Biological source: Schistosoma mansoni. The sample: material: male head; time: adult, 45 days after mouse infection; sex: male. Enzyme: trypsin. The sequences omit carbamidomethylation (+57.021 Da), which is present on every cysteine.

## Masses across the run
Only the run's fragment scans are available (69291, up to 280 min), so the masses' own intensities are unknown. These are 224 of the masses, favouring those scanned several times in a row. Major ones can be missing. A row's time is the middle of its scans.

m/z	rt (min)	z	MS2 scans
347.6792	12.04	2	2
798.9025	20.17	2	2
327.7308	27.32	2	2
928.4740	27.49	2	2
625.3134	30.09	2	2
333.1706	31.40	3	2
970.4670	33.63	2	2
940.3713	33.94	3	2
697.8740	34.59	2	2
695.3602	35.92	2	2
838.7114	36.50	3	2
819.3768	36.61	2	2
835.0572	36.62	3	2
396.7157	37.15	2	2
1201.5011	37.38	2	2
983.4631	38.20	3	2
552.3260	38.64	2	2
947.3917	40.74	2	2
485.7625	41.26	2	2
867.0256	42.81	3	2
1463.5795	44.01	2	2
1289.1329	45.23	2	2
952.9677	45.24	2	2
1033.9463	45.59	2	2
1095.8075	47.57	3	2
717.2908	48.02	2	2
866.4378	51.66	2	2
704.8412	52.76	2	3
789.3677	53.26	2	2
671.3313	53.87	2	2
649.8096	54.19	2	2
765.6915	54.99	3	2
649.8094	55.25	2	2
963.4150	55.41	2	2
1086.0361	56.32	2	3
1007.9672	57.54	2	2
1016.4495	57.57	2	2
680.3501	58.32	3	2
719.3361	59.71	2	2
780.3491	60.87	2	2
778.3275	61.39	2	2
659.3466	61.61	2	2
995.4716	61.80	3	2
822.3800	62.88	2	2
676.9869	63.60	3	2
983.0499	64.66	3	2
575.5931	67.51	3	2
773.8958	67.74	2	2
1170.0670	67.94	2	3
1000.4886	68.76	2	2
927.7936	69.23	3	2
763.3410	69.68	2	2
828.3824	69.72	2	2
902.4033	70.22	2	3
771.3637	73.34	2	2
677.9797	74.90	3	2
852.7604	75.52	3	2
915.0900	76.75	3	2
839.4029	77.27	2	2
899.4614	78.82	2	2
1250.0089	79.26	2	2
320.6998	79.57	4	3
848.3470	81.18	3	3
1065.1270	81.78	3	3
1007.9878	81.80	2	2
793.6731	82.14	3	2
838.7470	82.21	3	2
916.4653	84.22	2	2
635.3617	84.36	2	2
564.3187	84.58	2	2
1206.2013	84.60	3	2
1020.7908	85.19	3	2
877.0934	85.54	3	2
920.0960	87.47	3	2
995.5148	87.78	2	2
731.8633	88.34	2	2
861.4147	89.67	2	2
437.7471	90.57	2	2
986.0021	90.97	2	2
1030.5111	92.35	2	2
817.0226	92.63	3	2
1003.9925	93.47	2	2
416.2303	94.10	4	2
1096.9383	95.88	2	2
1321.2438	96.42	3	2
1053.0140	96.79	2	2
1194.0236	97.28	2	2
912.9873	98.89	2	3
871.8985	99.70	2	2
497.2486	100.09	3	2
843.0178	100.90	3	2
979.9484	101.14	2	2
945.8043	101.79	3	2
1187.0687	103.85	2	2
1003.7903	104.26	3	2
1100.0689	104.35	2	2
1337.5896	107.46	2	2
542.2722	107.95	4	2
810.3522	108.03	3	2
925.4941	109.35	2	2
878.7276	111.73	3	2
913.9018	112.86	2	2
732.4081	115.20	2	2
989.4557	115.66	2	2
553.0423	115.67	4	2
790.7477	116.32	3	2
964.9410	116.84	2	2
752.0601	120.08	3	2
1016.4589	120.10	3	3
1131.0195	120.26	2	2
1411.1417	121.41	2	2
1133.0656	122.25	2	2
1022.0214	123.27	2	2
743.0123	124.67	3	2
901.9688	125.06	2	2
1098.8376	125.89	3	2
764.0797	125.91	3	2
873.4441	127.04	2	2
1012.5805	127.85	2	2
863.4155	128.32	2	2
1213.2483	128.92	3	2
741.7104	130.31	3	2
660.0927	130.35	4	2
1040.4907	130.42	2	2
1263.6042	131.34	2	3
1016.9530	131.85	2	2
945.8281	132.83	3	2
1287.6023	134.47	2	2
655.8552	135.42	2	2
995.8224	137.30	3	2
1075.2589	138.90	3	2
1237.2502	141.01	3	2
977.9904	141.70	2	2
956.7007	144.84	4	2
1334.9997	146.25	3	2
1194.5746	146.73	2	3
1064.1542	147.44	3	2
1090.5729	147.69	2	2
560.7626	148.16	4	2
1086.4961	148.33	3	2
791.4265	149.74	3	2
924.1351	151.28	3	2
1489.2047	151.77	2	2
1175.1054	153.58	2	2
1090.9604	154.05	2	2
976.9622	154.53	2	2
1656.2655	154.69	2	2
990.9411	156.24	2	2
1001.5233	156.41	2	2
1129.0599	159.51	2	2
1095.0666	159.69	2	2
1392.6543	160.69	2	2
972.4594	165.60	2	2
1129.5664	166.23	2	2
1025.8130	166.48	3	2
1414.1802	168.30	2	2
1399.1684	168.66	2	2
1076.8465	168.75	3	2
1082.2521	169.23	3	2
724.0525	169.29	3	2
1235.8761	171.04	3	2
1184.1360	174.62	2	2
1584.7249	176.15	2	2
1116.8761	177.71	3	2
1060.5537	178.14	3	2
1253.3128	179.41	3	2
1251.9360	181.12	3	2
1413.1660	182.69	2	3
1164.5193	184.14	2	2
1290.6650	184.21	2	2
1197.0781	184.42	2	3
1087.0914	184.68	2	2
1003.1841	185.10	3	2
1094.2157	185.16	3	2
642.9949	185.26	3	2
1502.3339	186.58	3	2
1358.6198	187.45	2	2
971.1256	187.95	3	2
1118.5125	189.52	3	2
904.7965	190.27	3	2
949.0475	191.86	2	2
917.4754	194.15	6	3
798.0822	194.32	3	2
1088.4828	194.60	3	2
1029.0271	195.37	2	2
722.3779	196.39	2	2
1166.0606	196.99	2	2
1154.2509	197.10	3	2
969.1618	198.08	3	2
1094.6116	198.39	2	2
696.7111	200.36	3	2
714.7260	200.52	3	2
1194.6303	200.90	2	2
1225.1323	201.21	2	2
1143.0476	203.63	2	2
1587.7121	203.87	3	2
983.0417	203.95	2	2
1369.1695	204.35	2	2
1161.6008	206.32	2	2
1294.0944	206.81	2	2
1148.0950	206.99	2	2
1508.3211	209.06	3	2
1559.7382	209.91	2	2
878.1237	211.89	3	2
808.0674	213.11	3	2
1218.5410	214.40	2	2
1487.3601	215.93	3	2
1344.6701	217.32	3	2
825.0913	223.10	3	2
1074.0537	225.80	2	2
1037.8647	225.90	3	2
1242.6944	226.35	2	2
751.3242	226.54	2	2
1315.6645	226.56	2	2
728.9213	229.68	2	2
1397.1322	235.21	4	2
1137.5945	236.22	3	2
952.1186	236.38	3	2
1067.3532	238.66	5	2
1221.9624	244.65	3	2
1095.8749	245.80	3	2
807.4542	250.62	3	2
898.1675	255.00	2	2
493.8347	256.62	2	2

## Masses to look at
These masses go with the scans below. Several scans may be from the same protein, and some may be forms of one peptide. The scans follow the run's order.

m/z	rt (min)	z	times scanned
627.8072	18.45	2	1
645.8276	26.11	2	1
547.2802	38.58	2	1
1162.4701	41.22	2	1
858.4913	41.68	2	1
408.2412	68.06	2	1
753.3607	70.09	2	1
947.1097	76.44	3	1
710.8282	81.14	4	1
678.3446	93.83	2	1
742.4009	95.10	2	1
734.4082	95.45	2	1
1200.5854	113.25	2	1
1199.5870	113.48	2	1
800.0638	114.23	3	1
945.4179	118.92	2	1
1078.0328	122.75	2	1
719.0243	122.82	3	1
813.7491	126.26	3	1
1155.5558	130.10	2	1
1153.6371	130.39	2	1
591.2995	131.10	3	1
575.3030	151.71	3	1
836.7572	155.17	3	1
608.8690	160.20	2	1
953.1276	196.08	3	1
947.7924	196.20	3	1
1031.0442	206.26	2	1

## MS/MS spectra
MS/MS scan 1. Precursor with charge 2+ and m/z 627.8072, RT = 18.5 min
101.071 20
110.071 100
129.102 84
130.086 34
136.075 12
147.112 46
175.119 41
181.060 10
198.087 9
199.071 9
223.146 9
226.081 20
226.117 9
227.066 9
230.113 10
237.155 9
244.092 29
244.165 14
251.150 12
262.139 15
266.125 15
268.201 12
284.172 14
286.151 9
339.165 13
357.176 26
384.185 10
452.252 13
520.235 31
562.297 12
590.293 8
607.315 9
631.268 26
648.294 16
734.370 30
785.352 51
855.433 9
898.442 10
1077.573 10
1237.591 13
Best match: QDLLHQGSNDK
Confidence in the match: 99%
From: S-methyl-5'-thioadenosine phosphorylase (G4VP86)
Annotation: 101.071 -> a1, 110.071 -> imm. H, 129.102 -> y1-H2O, 130.086 -> y1-NH3, 147.112 -> y1, 226.081 -> b2-H2O, 227.066 -> b2-NH3, 244.092 -> b2, 251.150 -> int LH, 262.139 -> y2, 266.125 -> int HQ, 339.165 -> b3-H2O, 357.176 -> b3, 452.252 -> b4-H2O, 520.235 -> y5, 590.293 -> b5-NH3, 607.315 -> b5, 631.268 -> y6-NH3, 648.294 -> y6, 785.352 -> y7, 898.442 -> y8

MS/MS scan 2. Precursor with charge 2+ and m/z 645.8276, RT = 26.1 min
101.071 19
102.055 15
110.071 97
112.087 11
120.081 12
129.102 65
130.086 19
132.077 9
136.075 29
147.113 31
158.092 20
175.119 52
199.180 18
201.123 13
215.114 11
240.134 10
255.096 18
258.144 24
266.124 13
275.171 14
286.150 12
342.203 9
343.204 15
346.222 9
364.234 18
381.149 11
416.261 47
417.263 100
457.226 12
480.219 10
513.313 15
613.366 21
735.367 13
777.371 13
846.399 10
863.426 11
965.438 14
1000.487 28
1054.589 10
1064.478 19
Best match: LIHQDVYM[Oxidation]QK
Confidence in the match: 90%
From: Eukaryotic translation initiation factor 3 subunit 5 (M67 family) (A0A3Q0KI52)
Annotation: 101.071 -> imm. Q, 110.071 -> imm. H, 129.102 -> y1-H2O, 130.086 -> y1-NH3, 136.075 -> imm. Y, 147.113 -> y1, 199.180 -> a2, 258.144 -> y2-NH3, 275.171 -> y2, 346.222 -> b3-H2O, 364.234 -> b3, 381.149 -> int HQD, 480.219 -> int HQDV, 735.367 -> y6-CH4SO, 863.426 -> y7-CH4SO, 1000.487 -> y8-CH4SO, 1064.478 -> y8

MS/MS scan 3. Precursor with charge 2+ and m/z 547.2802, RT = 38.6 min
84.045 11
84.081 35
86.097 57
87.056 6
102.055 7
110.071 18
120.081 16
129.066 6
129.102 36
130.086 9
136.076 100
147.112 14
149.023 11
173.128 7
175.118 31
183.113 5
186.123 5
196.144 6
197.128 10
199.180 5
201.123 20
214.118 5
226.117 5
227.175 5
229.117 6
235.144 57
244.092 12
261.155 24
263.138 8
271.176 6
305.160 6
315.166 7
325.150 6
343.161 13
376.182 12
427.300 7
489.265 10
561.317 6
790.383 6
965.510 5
Best match: YVENVIDNK
Confidence in the match: 99%
From: Eukaryotic translation initiation factor 3 subunit 5 (M67 family) (A0A3Q0KI52)
Annotation: 84.045 -> imm. E-H2O, 84.081 -> imm. K-NH3, 86.097 -> imm. L/I, 87.056 -> imm. N, 102.055 -> imm. E, 129.102 -> y1-H2O, 130.086 -> y1-NH3, 136.076 -> imm. Y, 147.112 -> y1, 186.123 -> int NV-CO, 201.123 -> int VE-CO, 214.118 -> int NV, 229.117 -> int VE, 235.144 -> a2, 244.092 -> int EN, 261.155 -> y2, 263.138 -> b2, 325.150 -> int VEN-H2O, 343.161 -> int VEN, 376.182 -> y3, 489.265 -> y4

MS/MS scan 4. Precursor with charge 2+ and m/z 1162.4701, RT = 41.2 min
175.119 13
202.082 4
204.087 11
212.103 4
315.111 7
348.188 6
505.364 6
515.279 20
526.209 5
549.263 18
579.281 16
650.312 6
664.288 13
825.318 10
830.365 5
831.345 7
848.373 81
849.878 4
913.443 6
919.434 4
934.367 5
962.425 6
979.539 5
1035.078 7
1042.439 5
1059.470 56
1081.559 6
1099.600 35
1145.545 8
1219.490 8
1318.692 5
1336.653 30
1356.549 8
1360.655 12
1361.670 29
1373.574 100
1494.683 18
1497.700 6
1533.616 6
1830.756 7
Best match: AGNSYGGPSCPGCPNPSDSNSNK
Confidence in the match: 90%
From: Copper transport protein (G4V8W2)
Annotation: 202.082 -> int NS, 212.103 -> int PN, 315.111 -> int CPG, 348.188 -> y3, 526.209 -> int PGCPN, 549.263 -> y5, 664.288 -> y6, 830.365 -> y8-H2O, 831.345 -> y8-NH3, 848.373 -> y8, 962.425 -> y9, 1042.439 -> y10-NH3, 1059.470 -> y10, 1219.490 -> y11, 1356.549 -> y13-NH3, 1373.574 -> y13, 1533.616 -> y14

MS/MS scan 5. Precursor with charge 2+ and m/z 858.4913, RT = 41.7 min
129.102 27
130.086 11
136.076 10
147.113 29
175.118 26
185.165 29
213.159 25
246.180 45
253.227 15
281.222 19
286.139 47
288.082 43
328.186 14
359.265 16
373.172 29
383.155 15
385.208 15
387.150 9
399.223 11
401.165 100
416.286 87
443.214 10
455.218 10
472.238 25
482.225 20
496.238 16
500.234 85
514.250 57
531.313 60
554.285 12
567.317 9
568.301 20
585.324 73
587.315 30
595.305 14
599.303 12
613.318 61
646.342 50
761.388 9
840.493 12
Best match: no peptide assigned

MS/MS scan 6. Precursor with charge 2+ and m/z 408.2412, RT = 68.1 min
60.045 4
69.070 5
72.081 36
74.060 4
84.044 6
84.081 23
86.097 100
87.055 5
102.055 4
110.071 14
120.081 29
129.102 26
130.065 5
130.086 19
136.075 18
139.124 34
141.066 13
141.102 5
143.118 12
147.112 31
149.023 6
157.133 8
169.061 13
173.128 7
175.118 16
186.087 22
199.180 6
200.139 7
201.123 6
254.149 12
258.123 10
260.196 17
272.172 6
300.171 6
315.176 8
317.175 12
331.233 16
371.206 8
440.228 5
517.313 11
Best match: ANIWALK
Confidence in the match: 99%
From: S-methyl-5'-thioadenosine phosphorylase (G4VP86)
Annotation: 84.081 -> imm. K-NH3, 86.097 -> imm. L/I, 87.055 -> imm. N, 129.102 -> y1-H2O, 130.086 -> y1-NH3, 147.112 -> y1, 169.061 -> b2-NH3, 186.087 -> b2, 260.196 -> y2, 331.233 -> y3, 371.206 -> int IWA, 517.313 -> y4

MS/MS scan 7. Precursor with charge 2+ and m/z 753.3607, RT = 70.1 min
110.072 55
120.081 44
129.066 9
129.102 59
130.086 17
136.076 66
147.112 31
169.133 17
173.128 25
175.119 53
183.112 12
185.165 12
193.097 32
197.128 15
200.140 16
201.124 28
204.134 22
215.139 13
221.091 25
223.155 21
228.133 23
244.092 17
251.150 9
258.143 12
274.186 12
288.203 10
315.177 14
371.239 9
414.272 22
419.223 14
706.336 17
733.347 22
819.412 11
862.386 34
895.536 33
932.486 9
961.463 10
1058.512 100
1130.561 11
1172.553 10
Best match: GYLNPVESNEEVR
Confidence in the match: 90%
From: Copper transport protein (G4V8W2)
Annotation: 136.076 -> imm. Y, 175.119 -> y1, 193.097 -> a2, 221.091 -> b2, 274.186 -> y2, 733.347 -> y6, 862.386 -> y7, 961.463 -> y8, 1058.512 -> y9, 1172.553 -> y10

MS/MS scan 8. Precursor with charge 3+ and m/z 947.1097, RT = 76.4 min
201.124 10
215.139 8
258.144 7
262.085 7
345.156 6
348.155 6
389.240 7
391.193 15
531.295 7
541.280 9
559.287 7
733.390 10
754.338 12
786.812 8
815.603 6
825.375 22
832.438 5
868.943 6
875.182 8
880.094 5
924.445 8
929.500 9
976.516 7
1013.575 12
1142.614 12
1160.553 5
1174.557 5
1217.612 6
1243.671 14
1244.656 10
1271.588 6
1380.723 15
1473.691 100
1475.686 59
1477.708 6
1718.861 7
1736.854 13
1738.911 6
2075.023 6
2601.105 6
Best match: TCSSDTISNHPCVHTEGSVITINGPR
Confidence in the match: 90%
From: S-methyl-5'-thioadenosine phosphorylase (G4VP86)
Annotation: 262.085 -> b2, 868.943 -> y16++, 1013.575 -> y10, 1142.614 -> y11, 1243.671 -> y12, 1380.723 -> y13, 1718.861 -> y16-H2O, 1736.854 -> y16, 2075.023 -> y19

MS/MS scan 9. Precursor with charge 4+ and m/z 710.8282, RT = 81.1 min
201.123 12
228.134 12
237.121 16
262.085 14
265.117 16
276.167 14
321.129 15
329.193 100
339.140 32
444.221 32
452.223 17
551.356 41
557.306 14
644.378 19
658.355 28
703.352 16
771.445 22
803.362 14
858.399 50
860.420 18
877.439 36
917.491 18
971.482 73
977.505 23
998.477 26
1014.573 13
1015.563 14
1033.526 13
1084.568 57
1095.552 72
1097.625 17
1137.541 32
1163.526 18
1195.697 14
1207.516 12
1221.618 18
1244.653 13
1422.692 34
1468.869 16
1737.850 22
Compared with scan 8, this peptide measures about 0.98 Da heavier. The peaks in common include scan 8's b2. Moved by the same mass: that scan's y10 to 1014.573, y12 to 1244.653, y16 to 1737.850.
Best match: TCSSDTISNHPCVHTEGSVITIN[Deamidated]GPR
Confidence in the match: 90%
From: S-methyl-5'-thioadenosine phosphorylase (G4VP86)
Annotation: 262.085 -> b2, 321.129 -> int SNH-H2O, 329.193 -> y3, 339.140 -> int SNH, 444.221 -> y4, 452.223 -> int ISNH, 557.306 -> y5, 658.355 -> y6, 771.445 -> y7, 860.420 -> y24+++, 1014.573 -> y10, 1244.653 -> y12, 1737.850 -> y16

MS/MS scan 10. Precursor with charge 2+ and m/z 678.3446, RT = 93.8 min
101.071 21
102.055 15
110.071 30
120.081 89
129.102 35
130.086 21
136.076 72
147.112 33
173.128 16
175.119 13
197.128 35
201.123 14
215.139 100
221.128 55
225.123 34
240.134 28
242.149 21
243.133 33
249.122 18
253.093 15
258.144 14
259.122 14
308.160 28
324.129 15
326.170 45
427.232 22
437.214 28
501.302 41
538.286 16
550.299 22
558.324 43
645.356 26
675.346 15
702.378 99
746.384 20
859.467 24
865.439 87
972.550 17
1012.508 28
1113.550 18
Best match: ELTFYGSGPGSLK
Confidence in the match: 99%
From: S-methyl-5'-thioadenosine phosphorylase (G4VP86)
Annotation: 102.055 -> a1, 120.081 -> imm. F, 129.102 -> y1-H2O, 130.086 -> y1-NH3, 136.076 -> imm. Y, 147.112 -> y1, 173.128 -> int SL-CO, 201.123 -> int SL, 215.139 -> a2, 221.128 -> int TF-CO, 225.123 -> b2-H2O, 240.134 -> int GSL-H2O, 243.133 -> b2, 249.122 -> int TF, 258.144 -> int GSL, 326.170 -> b3-H2O, 501.302 -> y5, 558.324 -> y6, 645.356 -> y7, 702.378 -> y8, 865.439 -> y9, 1012.508 -> y10, 1113.550 -> y11

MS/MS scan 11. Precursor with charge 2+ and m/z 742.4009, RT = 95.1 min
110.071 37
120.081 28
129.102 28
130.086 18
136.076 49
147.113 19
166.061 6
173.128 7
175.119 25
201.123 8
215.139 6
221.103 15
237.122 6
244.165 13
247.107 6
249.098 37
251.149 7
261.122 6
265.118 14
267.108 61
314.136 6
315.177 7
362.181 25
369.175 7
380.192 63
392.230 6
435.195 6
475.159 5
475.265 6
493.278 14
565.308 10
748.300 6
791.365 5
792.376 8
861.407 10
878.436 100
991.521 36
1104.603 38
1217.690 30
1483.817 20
Best match: EHLLLPSEINYR
Confidence in the match: 99%
From: S-methyl-5'-thioadenosine phosphorylase (G4VP86)
Annotation: 110.071 -> imm. H, 136.076 -> imm. Y, 175.119 -> y1, 249.098 -> b2-H2O, 251.149 -> int HL, 267.108 -> b2, 314.136 -> int PSE, 362.181 -> b3-H2O, 380.192 -> b3, 435.195 -> y3-NH3, 475.265 -> b4-H2O, 493.278 -> b4, 565.308 -> y4, 861.407 -> y7-NH3, 878.436 -> y7, 991.521 -> y8, 1104.603 -> y9, 1217.690 -> y10

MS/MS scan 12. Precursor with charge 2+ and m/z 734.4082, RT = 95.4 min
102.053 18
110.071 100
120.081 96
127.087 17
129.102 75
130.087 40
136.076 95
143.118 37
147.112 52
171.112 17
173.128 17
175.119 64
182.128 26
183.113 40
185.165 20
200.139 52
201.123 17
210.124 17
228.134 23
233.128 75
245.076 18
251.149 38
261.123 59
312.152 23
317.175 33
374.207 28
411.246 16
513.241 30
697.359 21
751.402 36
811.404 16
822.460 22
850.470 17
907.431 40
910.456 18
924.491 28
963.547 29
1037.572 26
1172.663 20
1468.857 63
Best match: AVPYLLNALHNDK
Confidence in the match: 90%
From: Deoxyhypusine hydroxylase (dohh, G4VSX8)
Annotation: 110.071 -> imm. H, 129.102 -> y1-H2O, 130.087 -> y1-NH3, 136.076 -> imm. Y, 143.118 -> a2, 147.112 -> y1, 171.112 -> b2, 374.207 -> int PYL, 513.241 -> y4, 697.359 -> y6, 811.404 -> y7, 924.491 -> y8, 1037.572 -> y9

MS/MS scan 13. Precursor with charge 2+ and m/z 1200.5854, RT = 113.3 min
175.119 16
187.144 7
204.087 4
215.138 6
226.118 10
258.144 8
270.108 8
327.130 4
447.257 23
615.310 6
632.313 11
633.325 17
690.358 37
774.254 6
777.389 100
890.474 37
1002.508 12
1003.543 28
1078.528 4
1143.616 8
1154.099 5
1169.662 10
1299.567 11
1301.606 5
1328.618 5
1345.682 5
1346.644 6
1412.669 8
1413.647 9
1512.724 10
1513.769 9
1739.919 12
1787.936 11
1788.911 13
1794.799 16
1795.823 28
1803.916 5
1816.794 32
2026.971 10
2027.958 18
Best match: DKKPGDFVVLN[Deamidated]QFYDNTQNR at M+1
Confidence in the match: 45%
Not ruled out: DKKPGDFVVLNQ[Deamidated]FYDNTQNR at M+1, 30%
From: S-methyl-5'-thioadenosine phosphorylase (G4VP86), if the peptide is right
Annotation for the first candidate: 175.119 -> y1, 226.118 -> b2-H2O, 632.313 -> y5, 1078.528 -> y18++, 1413.647 -> y11, 1512.724 -> y12, 2027.958 -> y17

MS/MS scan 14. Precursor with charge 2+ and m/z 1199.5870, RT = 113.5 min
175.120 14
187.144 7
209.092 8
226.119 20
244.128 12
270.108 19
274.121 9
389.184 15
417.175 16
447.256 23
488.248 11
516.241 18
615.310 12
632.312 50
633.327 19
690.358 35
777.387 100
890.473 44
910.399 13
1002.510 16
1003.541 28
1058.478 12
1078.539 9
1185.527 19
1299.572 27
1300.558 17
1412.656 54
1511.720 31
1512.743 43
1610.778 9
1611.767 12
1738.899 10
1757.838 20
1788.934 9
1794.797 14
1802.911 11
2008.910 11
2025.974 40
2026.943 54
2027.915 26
Best match: DKKPGDFVVLNQFYDNTQNR
Confidence in the match: 99%
From: S-methyl-5'-thioadenosine phosphorylase (G4VP86)
Annotation: 175.120 -> y1, 226.119 -> b2-H2O, 244.128 -> b2, 270.108 -> int PGD, 417.175 -> int PGDF, 516.241 -> int PGDFV, 615.310 -> int PGDFVV, 632.312 -> y5, 910.399 -> y7, 1185.527 -> y9, 1299.572 -> y10, 1412.656 -> y11, 1511.720 -> y12, 1610.778 -> y13, 1757.838 -> y14, 2026.943 -> y17

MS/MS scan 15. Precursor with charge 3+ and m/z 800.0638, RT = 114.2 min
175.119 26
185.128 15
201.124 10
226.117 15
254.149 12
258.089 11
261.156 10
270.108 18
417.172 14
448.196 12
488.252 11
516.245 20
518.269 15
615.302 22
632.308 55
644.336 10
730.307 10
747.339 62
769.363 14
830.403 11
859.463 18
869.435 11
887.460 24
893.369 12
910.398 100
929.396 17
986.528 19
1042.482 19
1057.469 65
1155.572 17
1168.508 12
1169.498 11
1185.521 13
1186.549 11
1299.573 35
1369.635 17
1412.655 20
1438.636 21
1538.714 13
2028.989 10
The same neutral mass as scan 14, in a different charge state. The peaks in common include that scan's y1, y5, y7, y9, y10 and y11.
Best match: DKKPGDFVVLNQFYDNTQNR
Confidence in the match: 99%
From: S-methyl-5'-thioadenosine phosphorylase (G4VP86)
Annotation: 175.119 -> y1, 226.117 -> b2-H2O, 270.108 -> int PGD, 516.245 -> int PGDFV, 518.269 -> y4, 632.308 -> y5, 730.307 -> y6-NH3, 747.339 -> y6, 859.463 -> a8, 887.460 -> b8, 893.369 -> y7-NH3, 910.398 -> y7, 986.528 -> b9, 1057.469 -> y8, 1168.508 -> y9-NH3, 1185.521 -> y9, 1299.573 -> y10, 1412.655 -> y11

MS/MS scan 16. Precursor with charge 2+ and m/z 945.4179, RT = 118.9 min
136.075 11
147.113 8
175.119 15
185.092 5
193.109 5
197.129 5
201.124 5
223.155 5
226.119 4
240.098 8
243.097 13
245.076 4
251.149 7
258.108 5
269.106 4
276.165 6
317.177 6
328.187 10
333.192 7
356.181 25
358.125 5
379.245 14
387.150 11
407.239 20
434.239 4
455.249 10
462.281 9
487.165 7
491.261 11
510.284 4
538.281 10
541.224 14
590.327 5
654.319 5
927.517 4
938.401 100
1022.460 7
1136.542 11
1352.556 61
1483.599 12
Best match: GVLHMPMADPFCEETR
Confidence in the match: 90%
From: S-methyl-5'-thioadenosine phosphorylase (G4VP86)
Annotation: 175.119 -> y1, 223.155 -> int LH-CO, 251.149 -> int LH, 269.106 -> int HM, 276.165 -> y2, 379.245 -> a4, 407.239 -> b4, 510.284 -> a5, 538.281 -> b5, 938.401 -> y7, 1352.556 -> y11, 1483.599 -> y12

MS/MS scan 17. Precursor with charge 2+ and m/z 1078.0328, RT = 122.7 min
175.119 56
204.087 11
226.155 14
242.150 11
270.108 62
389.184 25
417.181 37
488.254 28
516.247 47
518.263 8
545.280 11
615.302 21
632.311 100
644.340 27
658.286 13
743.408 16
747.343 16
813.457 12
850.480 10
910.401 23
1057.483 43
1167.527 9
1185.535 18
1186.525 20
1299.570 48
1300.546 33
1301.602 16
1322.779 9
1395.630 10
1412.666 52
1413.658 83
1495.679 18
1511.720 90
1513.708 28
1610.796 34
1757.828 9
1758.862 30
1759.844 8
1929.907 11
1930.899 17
Compared with scan 14, the neutral mass is about 243.11 Da lighter. Shared peaks include that scan's y1, y5, y7, y9, y10, y11, y12 and y13.
Best match: KPGDFVVLNQFYDNTQNR
Confidence in the match: 99%
From: S-methyl-5'-thioadenosine phosphorylase (G4VP86)
Annotation: 175.119 -> y1, 226.155 -> b2, 270.108 -> int PGD, 516.247 -> int PGDFV, 518.263 -> y4, 545.280 -> b5, 632.311 -> y5, 644.340 -> b6, 743.408 -> b7, 747.343 -> y6, 910.401 -> y7, 1057.483 -> y8, 1167.527 -> y9-H2O, 1185.535 -> y9, 1299.570 -> y10, 1395.630 -> y11-NH3, 1412.666 -> y11, 1413.658 -> y11 M+1, 1511.720 -> y12, 1610.796 -> y13, 1929.907 -> y16, 1930.899 -> y16 M+1

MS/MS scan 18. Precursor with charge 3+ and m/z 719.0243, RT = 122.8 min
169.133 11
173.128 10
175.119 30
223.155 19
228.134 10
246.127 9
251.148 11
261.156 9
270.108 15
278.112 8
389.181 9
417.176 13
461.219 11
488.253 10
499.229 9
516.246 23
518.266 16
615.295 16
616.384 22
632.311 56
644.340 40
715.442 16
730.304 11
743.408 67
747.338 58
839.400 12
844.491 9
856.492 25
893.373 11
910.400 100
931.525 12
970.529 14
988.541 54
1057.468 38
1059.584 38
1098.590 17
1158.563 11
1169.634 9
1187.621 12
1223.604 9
The same neutral mass as scan 17, at another charge and at about the same time. Shared peaks include scan 17's b6, b7, y1, y4, y5, y6, y7 and y8.
Best match: KPGDFVVLNQFYDNTQNR
Confidence in the match: 99%
From: S-methyl-5'-thioadenosine phosphorylase (G4VP86)
Annotation: 175.119 -> y1, 228.134 -> int LN, 270.108 -> int PGD, 417.176 -> int PGDF, 516.246 -> int PGDFV, 518.266 -> y4, 632.311 -> y5, 644.340 -> b6, 730.304 -> y6-NH3, 743.408 -> b7, 747.338 -> y6, 856.492 -> b8, 893.373 -> y7-NH3, 910.400 -> y7, 970.529 -> b9, 1057.468 -> y8, 1098.590 -> b10

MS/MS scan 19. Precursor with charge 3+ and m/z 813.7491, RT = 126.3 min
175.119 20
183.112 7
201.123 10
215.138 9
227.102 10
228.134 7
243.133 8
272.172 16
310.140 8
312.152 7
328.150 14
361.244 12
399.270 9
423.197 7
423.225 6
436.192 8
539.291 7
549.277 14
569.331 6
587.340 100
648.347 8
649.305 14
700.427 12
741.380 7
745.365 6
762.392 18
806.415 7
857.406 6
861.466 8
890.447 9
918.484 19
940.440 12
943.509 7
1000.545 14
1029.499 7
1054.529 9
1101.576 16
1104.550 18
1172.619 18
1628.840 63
Best match: VNPSHNIVGWYATGNEIPETLK
Confidence in the match: 99%
From: Eukaryotic translation initiation factor 3 subunit 5 (M67 family) (A0A3Q0KI52)
Annotation: 215.138 -> int TL, 227.102 -> int PE, 228.134 -> int NI, 243.133 -> int EI, 310.140 -> int PET-H2O, 328.150 -> int PET, 361.244 -> y3, 436.192 -> int NPSH, 549.277 -> int PSHNI, 569.331 -> y5-H2O, 587.340 -> y5, 648.347 -> int PSHNIV, 649.305 -> b6, 700.427 -> y6, 745.365 -> b7-NH3, 762.392 -> b7, 861.466 -> b8, 918.484 -> b9, 943.509 -> y8, 1000.545 -> y9, 1101.576 -> y10, 1104.550 -> b10, 1172.619 -> y11

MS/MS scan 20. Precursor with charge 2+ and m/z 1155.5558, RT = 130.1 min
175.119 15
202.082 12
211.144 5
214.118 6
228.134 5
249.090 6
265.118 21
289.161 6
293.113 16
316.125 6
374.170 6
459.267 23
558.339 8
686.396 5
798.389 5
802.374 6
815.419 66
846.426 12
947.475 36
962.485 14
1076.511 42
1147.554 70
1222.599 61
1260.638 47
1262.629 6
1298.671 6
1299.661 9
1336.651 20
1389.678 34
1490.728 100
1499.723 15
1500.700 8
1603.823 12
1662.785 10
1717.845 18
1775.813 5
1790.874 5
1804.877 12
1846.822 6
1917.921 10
Best match: EYVNSNITELAETCQVGLNR
Confidence in the match: 99%
From: Deoxyhypusine hydroxylase (dohh, G4VSX8)
Annotation: 175.119 -> y1, 202.082 -> int NS, 214.118 -> int VN, 228.134 -> int NI, 265.118 -> a2, 289.161 -> y2, 293.113 -> b2, 316.125 -> int NSN, 374.170 -> b3-H2O, 459.267 -> y4, 558.339 -> y5, 686.396 -> y6, 802.374 -> b7-H2O, 846.426 -> y7, 947.475 -> y8, 1076.511 -> y9, 1147.554 -> y10, 1260.638 -> y11, 1389.678 -> y12, 1490.728 -> y13, 1603.823 -> y14, 1717.845 -> y15, 1804.877 -> y16
Likely interfering peptide: TM[Oxidation]SEGQYYNPYFPGGGIGMAR [z=2] - 249.090 -> b2, 815.419 -> y9, 962.485 -> y10, 1222.599 -> y12, 1336.651 -> y13

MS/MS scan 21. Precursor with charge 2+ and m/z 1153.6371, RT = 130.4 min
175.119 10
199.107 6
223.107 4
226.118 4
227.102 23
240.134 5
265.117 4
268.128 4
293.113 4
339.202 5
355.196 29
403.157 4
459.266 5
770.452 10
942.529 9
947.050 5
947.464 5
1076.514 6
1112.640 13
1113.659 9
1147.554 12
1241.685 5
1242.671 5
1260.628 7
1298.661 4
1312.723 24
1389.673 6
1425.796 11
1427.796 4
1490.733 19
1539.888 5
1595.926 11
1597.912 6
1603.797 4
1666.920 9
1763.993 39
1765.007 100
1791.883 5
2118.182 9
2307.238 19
Best match: TSPEKPAGLLAEGLTAPNSALLR
Confidence in the match: 99%
From: Deoxyhypusine hydroxylase (dohh, G4VSX8)
Annotation: 175.119 -> y1, 226.118 -> int PAG, 268.128 -> b3-H2O, 339.202 -> int PAGL, 355.196 -> int PEK, 770.452 -> y7, 942.529 -> y9, 1112.640 -> y11, 1241.685 -> y12, 1312.723 -> y13, 1425.796 -> y14, 1595.926 -> y16, 1666.920 -> y17, 1763.993 -> y18, 2118.182 -> y21

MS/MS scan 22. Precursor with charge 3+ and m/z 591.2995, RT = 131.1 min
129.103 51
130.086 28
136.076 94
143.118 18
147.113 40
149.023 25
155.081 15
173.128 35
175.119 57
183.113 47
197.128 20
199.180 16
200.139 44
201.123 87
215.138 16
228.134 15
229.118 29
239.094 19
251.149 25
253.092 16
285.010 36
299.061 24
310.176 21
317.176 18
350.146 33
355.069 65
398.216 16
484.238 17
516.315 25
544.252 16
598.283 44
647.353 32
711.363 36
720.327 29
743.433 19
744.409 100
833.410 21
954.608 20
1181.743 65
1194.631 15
Best match: LDPDHLEQLINSSYK
Confidence in the match: 99%
From: Eukaryotic translation initiation factor 3 subunit 5 (M67 family) (A0A3Q0KI52)
Annotation: 129.103 -> y1-H2O, 130.086 -> y1-NH3, 136.076 -> imm. Y, 147.113 -> y1, 201.123 -> a2, 229.118 -> b2, 310.176 -> y2, 350.146 -> int PDH, 484.238 -> y4, 598.283 -> y5, 711.363 -> y6, 720.327 -> int PDHLEQ, 1194.631 -> y10

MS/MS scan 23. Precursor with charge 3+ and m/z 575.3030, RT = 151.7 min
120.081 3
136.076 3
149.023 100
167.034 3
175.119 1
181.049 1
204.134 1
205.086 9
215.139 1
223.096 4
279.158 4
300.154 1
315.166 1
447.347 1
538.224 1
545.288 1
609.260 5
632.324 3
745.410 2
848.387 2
Best match: HEAAEALGSILGELEGK
Confidence in the match: 90%
From: Deoxyhypusine hydroxylase (dohh, G4VSX8)
Annotation: 204.134 -> y2, 315.166 -> y3-H2O, 538.224 -> b5, 609.260 -> b6, 632.324 -> y6, 745.410 -> y7, 848.387 -> b9-H2O

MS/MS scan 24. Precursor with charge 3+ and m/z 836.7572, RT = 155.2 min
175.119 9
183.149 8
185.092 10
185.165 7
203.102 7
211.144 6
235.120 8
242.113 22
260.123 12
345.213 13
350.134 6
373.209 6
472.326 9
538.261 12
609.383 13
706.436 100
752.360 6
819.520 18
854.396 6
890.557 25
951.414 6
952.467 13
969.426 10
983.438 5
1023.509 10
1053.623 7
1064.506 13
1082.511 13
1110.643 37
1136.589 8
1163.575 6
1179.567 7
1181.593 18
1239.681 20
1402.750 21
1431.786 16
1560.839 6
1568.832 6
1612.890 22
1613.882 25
Best match: [Acetyl]-MESGSAVHVHPVVLASIVDAYER
Confidence in the match: 90%
From: Eukaryotic translation initiation factor 3 subunit 5 (M67 family) (A0A3Q0KI52)
Annotation: 175.119 -> y1, 538.261 -> y4, 752.360 -> y6, 952.467 -> y8, 1023.509 -> y9, 1136.589 -> y10, 1431.786 -> y13, 1568.832 -> y14

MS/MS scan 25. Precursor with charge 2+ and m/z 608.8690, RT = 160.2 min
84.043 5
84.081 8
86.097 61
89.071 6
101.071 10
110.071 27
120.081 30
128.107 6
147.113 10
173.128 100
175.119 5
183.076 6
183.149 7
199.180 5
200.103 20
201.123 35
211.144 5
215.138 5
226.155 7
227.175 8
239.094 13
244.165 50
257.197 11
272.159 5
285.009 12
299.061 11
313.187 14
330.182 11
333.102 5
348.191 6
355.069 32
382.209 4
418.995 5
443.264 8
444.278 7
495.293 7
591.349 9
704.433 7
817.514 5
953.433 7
Best match: SIAQLIFSIPK
Confidence in the match: 99%
From: Eukaryotic translation initiation factor 3 subunit 5 (M67 family) (A0A3Q0KI52)
Annotation: 84.043 -> imm. Q-NH3, 84.081 -> imm. K-NH3, 86.097 -> imm. L/I, 101.071 -> imm. Q, 120.081 -> imm. F, 147.113 -> y1, 173.128 -> a2, 183.149 -> int IP-CO, 199.180 -> int LI-CO, 200.103 -> int AQ, 201.123 -> b2, 211.144 -> int IP, 226.155 -> y2-H2O, 227.175 -> int LI, 244.165 -> y2, 272.159 -> b3, 313.187 -> int IAQ, 330.182 -> int IFS-H2O, 348.191 -> int IFS, 382.209 -> b4-H2O, 444.278 -> y4, 495.293 -> b5-H2O, 591.349 -> y5, 704.433 -> y6, 817.514 -> y7

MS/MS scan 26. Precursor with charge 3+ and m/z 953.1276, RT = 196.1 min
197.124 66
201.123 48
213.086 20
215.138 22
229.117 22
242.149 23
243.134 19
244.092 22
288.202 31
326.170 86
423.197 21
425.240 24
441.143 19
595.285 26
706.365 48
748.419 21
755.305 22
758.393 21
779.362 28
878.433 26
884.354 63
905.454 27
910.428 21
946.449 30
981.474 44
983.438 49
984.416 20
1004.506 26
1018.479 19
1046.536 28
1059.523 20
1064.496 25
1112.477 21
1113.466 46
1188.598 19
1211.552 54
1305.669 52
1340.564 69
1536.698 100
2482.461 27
Best match: M[Oxidation]GIPGGTQGFIFVPVEVEVECYGAER
Confidence in the match: 85%
From: Eukaryotic translation initiation factor 3 subunit 5 (M67 family) (A0A3Q0KI52)
Annotation: 326.170 -> int PVE, 425.240 -> int VPVE, 595.285 -> y5, 755.305 -> y6, 884.354 -> y7, 983.438 -> y8, 1112.477 -> y9, 1211.552 -> y10, 1340.564 -> y11, 1536.698 -> y13

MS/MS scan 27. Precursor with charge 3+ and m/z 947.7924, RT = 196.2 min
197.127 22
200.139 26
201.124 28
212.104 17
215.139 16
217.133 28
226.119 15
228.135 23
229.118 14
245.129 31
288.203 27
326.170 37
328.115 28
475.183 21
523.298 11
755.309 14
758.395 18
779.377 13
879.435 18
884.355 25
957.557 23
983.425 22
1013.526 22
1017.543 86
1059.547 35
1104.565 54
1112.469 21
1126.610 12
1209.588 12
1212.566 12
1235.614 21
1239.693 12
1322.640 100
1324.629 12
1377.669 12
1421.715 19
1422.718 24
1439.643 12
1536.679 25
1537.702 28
Compared with scan 26, the neutral mass is about 16.01 Da lighter. Shared peaks include scan 26's y6, y7, y8, y9 and y13.
Best match: MGIPGGTQGFIFVPVEVEVECYGAER
Confidence in the match: 90%
From: Eukaryotic translation initiation factor 3 subunit 5 (M67 family) (A0A3Q0KI52)
Annotation: 755.309 -> y6, 884.355 -> y7, 983.425 -> y8, 1059.547 -> b11, 1112.469 -> y9, 1439.643 -> y12, 1536.679 -> y13

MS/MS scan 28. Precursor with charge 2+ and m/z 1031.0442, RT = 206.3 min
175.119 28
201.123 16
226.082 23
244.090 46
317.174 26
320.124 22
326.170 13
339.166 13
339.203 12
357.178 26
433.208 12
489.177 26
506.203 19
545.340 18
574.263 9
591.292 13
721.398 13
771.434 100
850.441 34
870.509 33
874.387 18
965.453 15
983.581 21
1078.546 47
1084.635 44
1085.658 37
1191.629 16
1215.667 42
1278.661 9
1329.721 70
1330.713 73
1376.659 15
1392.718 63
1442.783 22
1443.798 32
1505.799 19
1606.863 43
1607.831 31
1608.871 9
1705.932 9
Best match: WGFDLINMTLVPEVSLAR
Confidence in the match: 99%
From: S-methyl-5'-thioadenosine phosphorylase (G4VP86)
Annotation: 175.119 -> y1, 320.124 -> int GFD, 326.170 -> int VPE, 433.208 -> int GFDL, 506.203 -> b4, 545.340 -> y5, 771.434 -> y7, 870.509 -> y8, 983.581 -> y9, 1084.635 -> y10, 1215.667 -> y11, 1329.721 -> y12, 1330.713 -> y12 M+1

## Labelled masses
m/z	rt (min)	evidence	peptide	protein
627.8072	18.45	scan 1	QDLLHQGSNDK	S-methyl-5'-thioadenosine phosphorylase (G4VP86)
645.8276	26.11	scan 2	LIHQDVYM[Oxidation]QK	Eukaryotic translation initiation factor 3 subunit 5 (M67 family) (A0A3Q0KI52)
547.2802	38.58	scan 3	YVENVIDNK	Eukaryotic translation initiation factor 3 subunit 5 (M67 family) (A0A3Q0KI52)
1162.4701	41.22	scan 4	AGNSYGGPSCPGCPNPSDSNSNK	Copper transport protein (G4V8W2)
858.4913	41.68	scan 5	unlabelled	-
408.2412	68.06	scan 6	ANIWALK	S-methyl-5'-thioadenosine phosphorylase (G4VP86)
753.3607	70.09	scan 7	GYLNPVESNEEVR	Copper transport protein (G4V8W2)
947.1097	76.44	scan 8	TCSSDTISNHPCVHTEGSVITINGPR	S-methyl-5'-thioadenosine phosphorylase (G4VP86)
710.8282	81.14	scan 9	TCSSDTISNHPCVHTEGSVITIN[Deamidated]GPR	S-methyl-5'-thioadenosine phosphorylase (G4VP86)
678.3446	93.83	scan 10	ELTFYGSGPGSLK	S-methyl-5'-thioadenosine phosphorylase (G4VP86)
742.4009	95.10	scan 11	EHLLLPSEINYR	S-methyl-5'-thioadenosine phosphorylase (G4VP86)
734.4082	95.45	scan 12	AVPYLLNALHNDK	dohh
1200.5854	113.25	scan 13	DKKPGDFVVLN[Deamidated]QFYDNTQNR at M+1 (only a guess)	S-methyl-5'-thioadenosine phosphorylase (G4VP86), if the peptide is right
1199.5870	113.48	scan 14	DKKPGDFVVLNQFYDNTQNR	S-methyl-5'-thioadenosine phosphorylase (G4VP86)
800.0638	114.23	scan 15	DKKPGDFVVLNQFYDNTQNR	S-methyl-5'-thioadenosine phosphorylase (G4VP86)
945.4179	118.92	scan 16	GVLHMPMADPFCEETR	S-methyl-5'-thioadenosine phosphorylase (G4VP86)
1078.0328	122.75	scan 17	KPGDFVVLNQFYDNTQNR	S-methyl-5'-thioadenosine phosphorylase (G4VP86)
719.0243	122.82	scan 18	KPGDFVVLNQFYDNTQNR	S-methyl-5'-thioadenosine phosphorylase (G4VP86)
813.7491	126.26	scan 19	VNPSHNIVGWYATGNEIPETLK	Eukaryotic translation initiation factor 3 subunit 5 (M67 family) (A0A3Q0KI52)
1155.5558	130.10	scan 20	EYVNSNITELAETCQVGLNR	dohh
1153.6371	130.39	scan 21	TSPEKPAGLLAEGLTAPNSALLR	dohh
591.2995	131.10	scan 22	LDPDHLEQLINSSYK	Eukaryotic translation initiation factor 3 subunit 5 (M67 family) (A0A3Q0KI52)
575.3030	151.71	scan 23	HEAAEALGSILGELEGK	dohh
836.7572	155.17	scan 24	[Acetyl]-MESGSAVHVHPVVLASIVDAYER	Eukaryotic translation initiation factor 3 subunit 5 (M67 family) (A0A3Q0KI52)
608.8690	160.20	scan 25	SIAQLIFSIPK	Eukaryotic translation initiation factor 3 subunit 5 (M67 family) (A0A3Q0KI52)
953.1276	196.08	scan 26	M[Oxidation]GIPGGTQGFIFVPVEVEVECYGAER	Eukaryotic translation initiation factor 3 subunit 5 (M67 family) (A0A3Q0KI52)
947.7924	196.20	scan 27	MGIPGGTQGFIFVPVEVEVECYGAER	Eukaryotic translation initiation factor 3 subunit 5 (M67 family) (A0A3Q0KI52)
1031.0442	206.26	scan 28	WGFDLINMTLVPEVSLAR	S-methyl-5'-thioadenosine phosphorylase (G4VP86)

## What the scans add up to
- Scans 1, 6, 8, 9, 10, 11, 14, 15, 16, 17, 18 and 28: 9 peptides of S-methyl-5'-thioadenosine phosphorylase (G4VP86). These scans cover residues 58-76, 95-143, 161-186, 199-216 and 289-299 of its 299 residues. Scan 13 may belong here too.
- Scans 2, 3, 19, 22, 24, 25, 26 and 27: 7 peptides of Eukaryotic translation initiation factor 3 subunit 5 (M67 family) (A0A3Q0KI52). These scans cover residues 1-23, 78-109, 138-163, 207-215 and 225-250 of its 273 residues.
- Scans 4 and 7: 2 peptides of Copper transport protein (G4V8W2). These scans cover residues 87-122 of its 200 residues.
- Scans 12, 20, 21 and 23: 4 peptides of Deoxyhypusine hydroxylase (dohh, G4VSX8). These scans cover residues 81-93, 126-145, 225-247 and 281-297 of its 358 residues.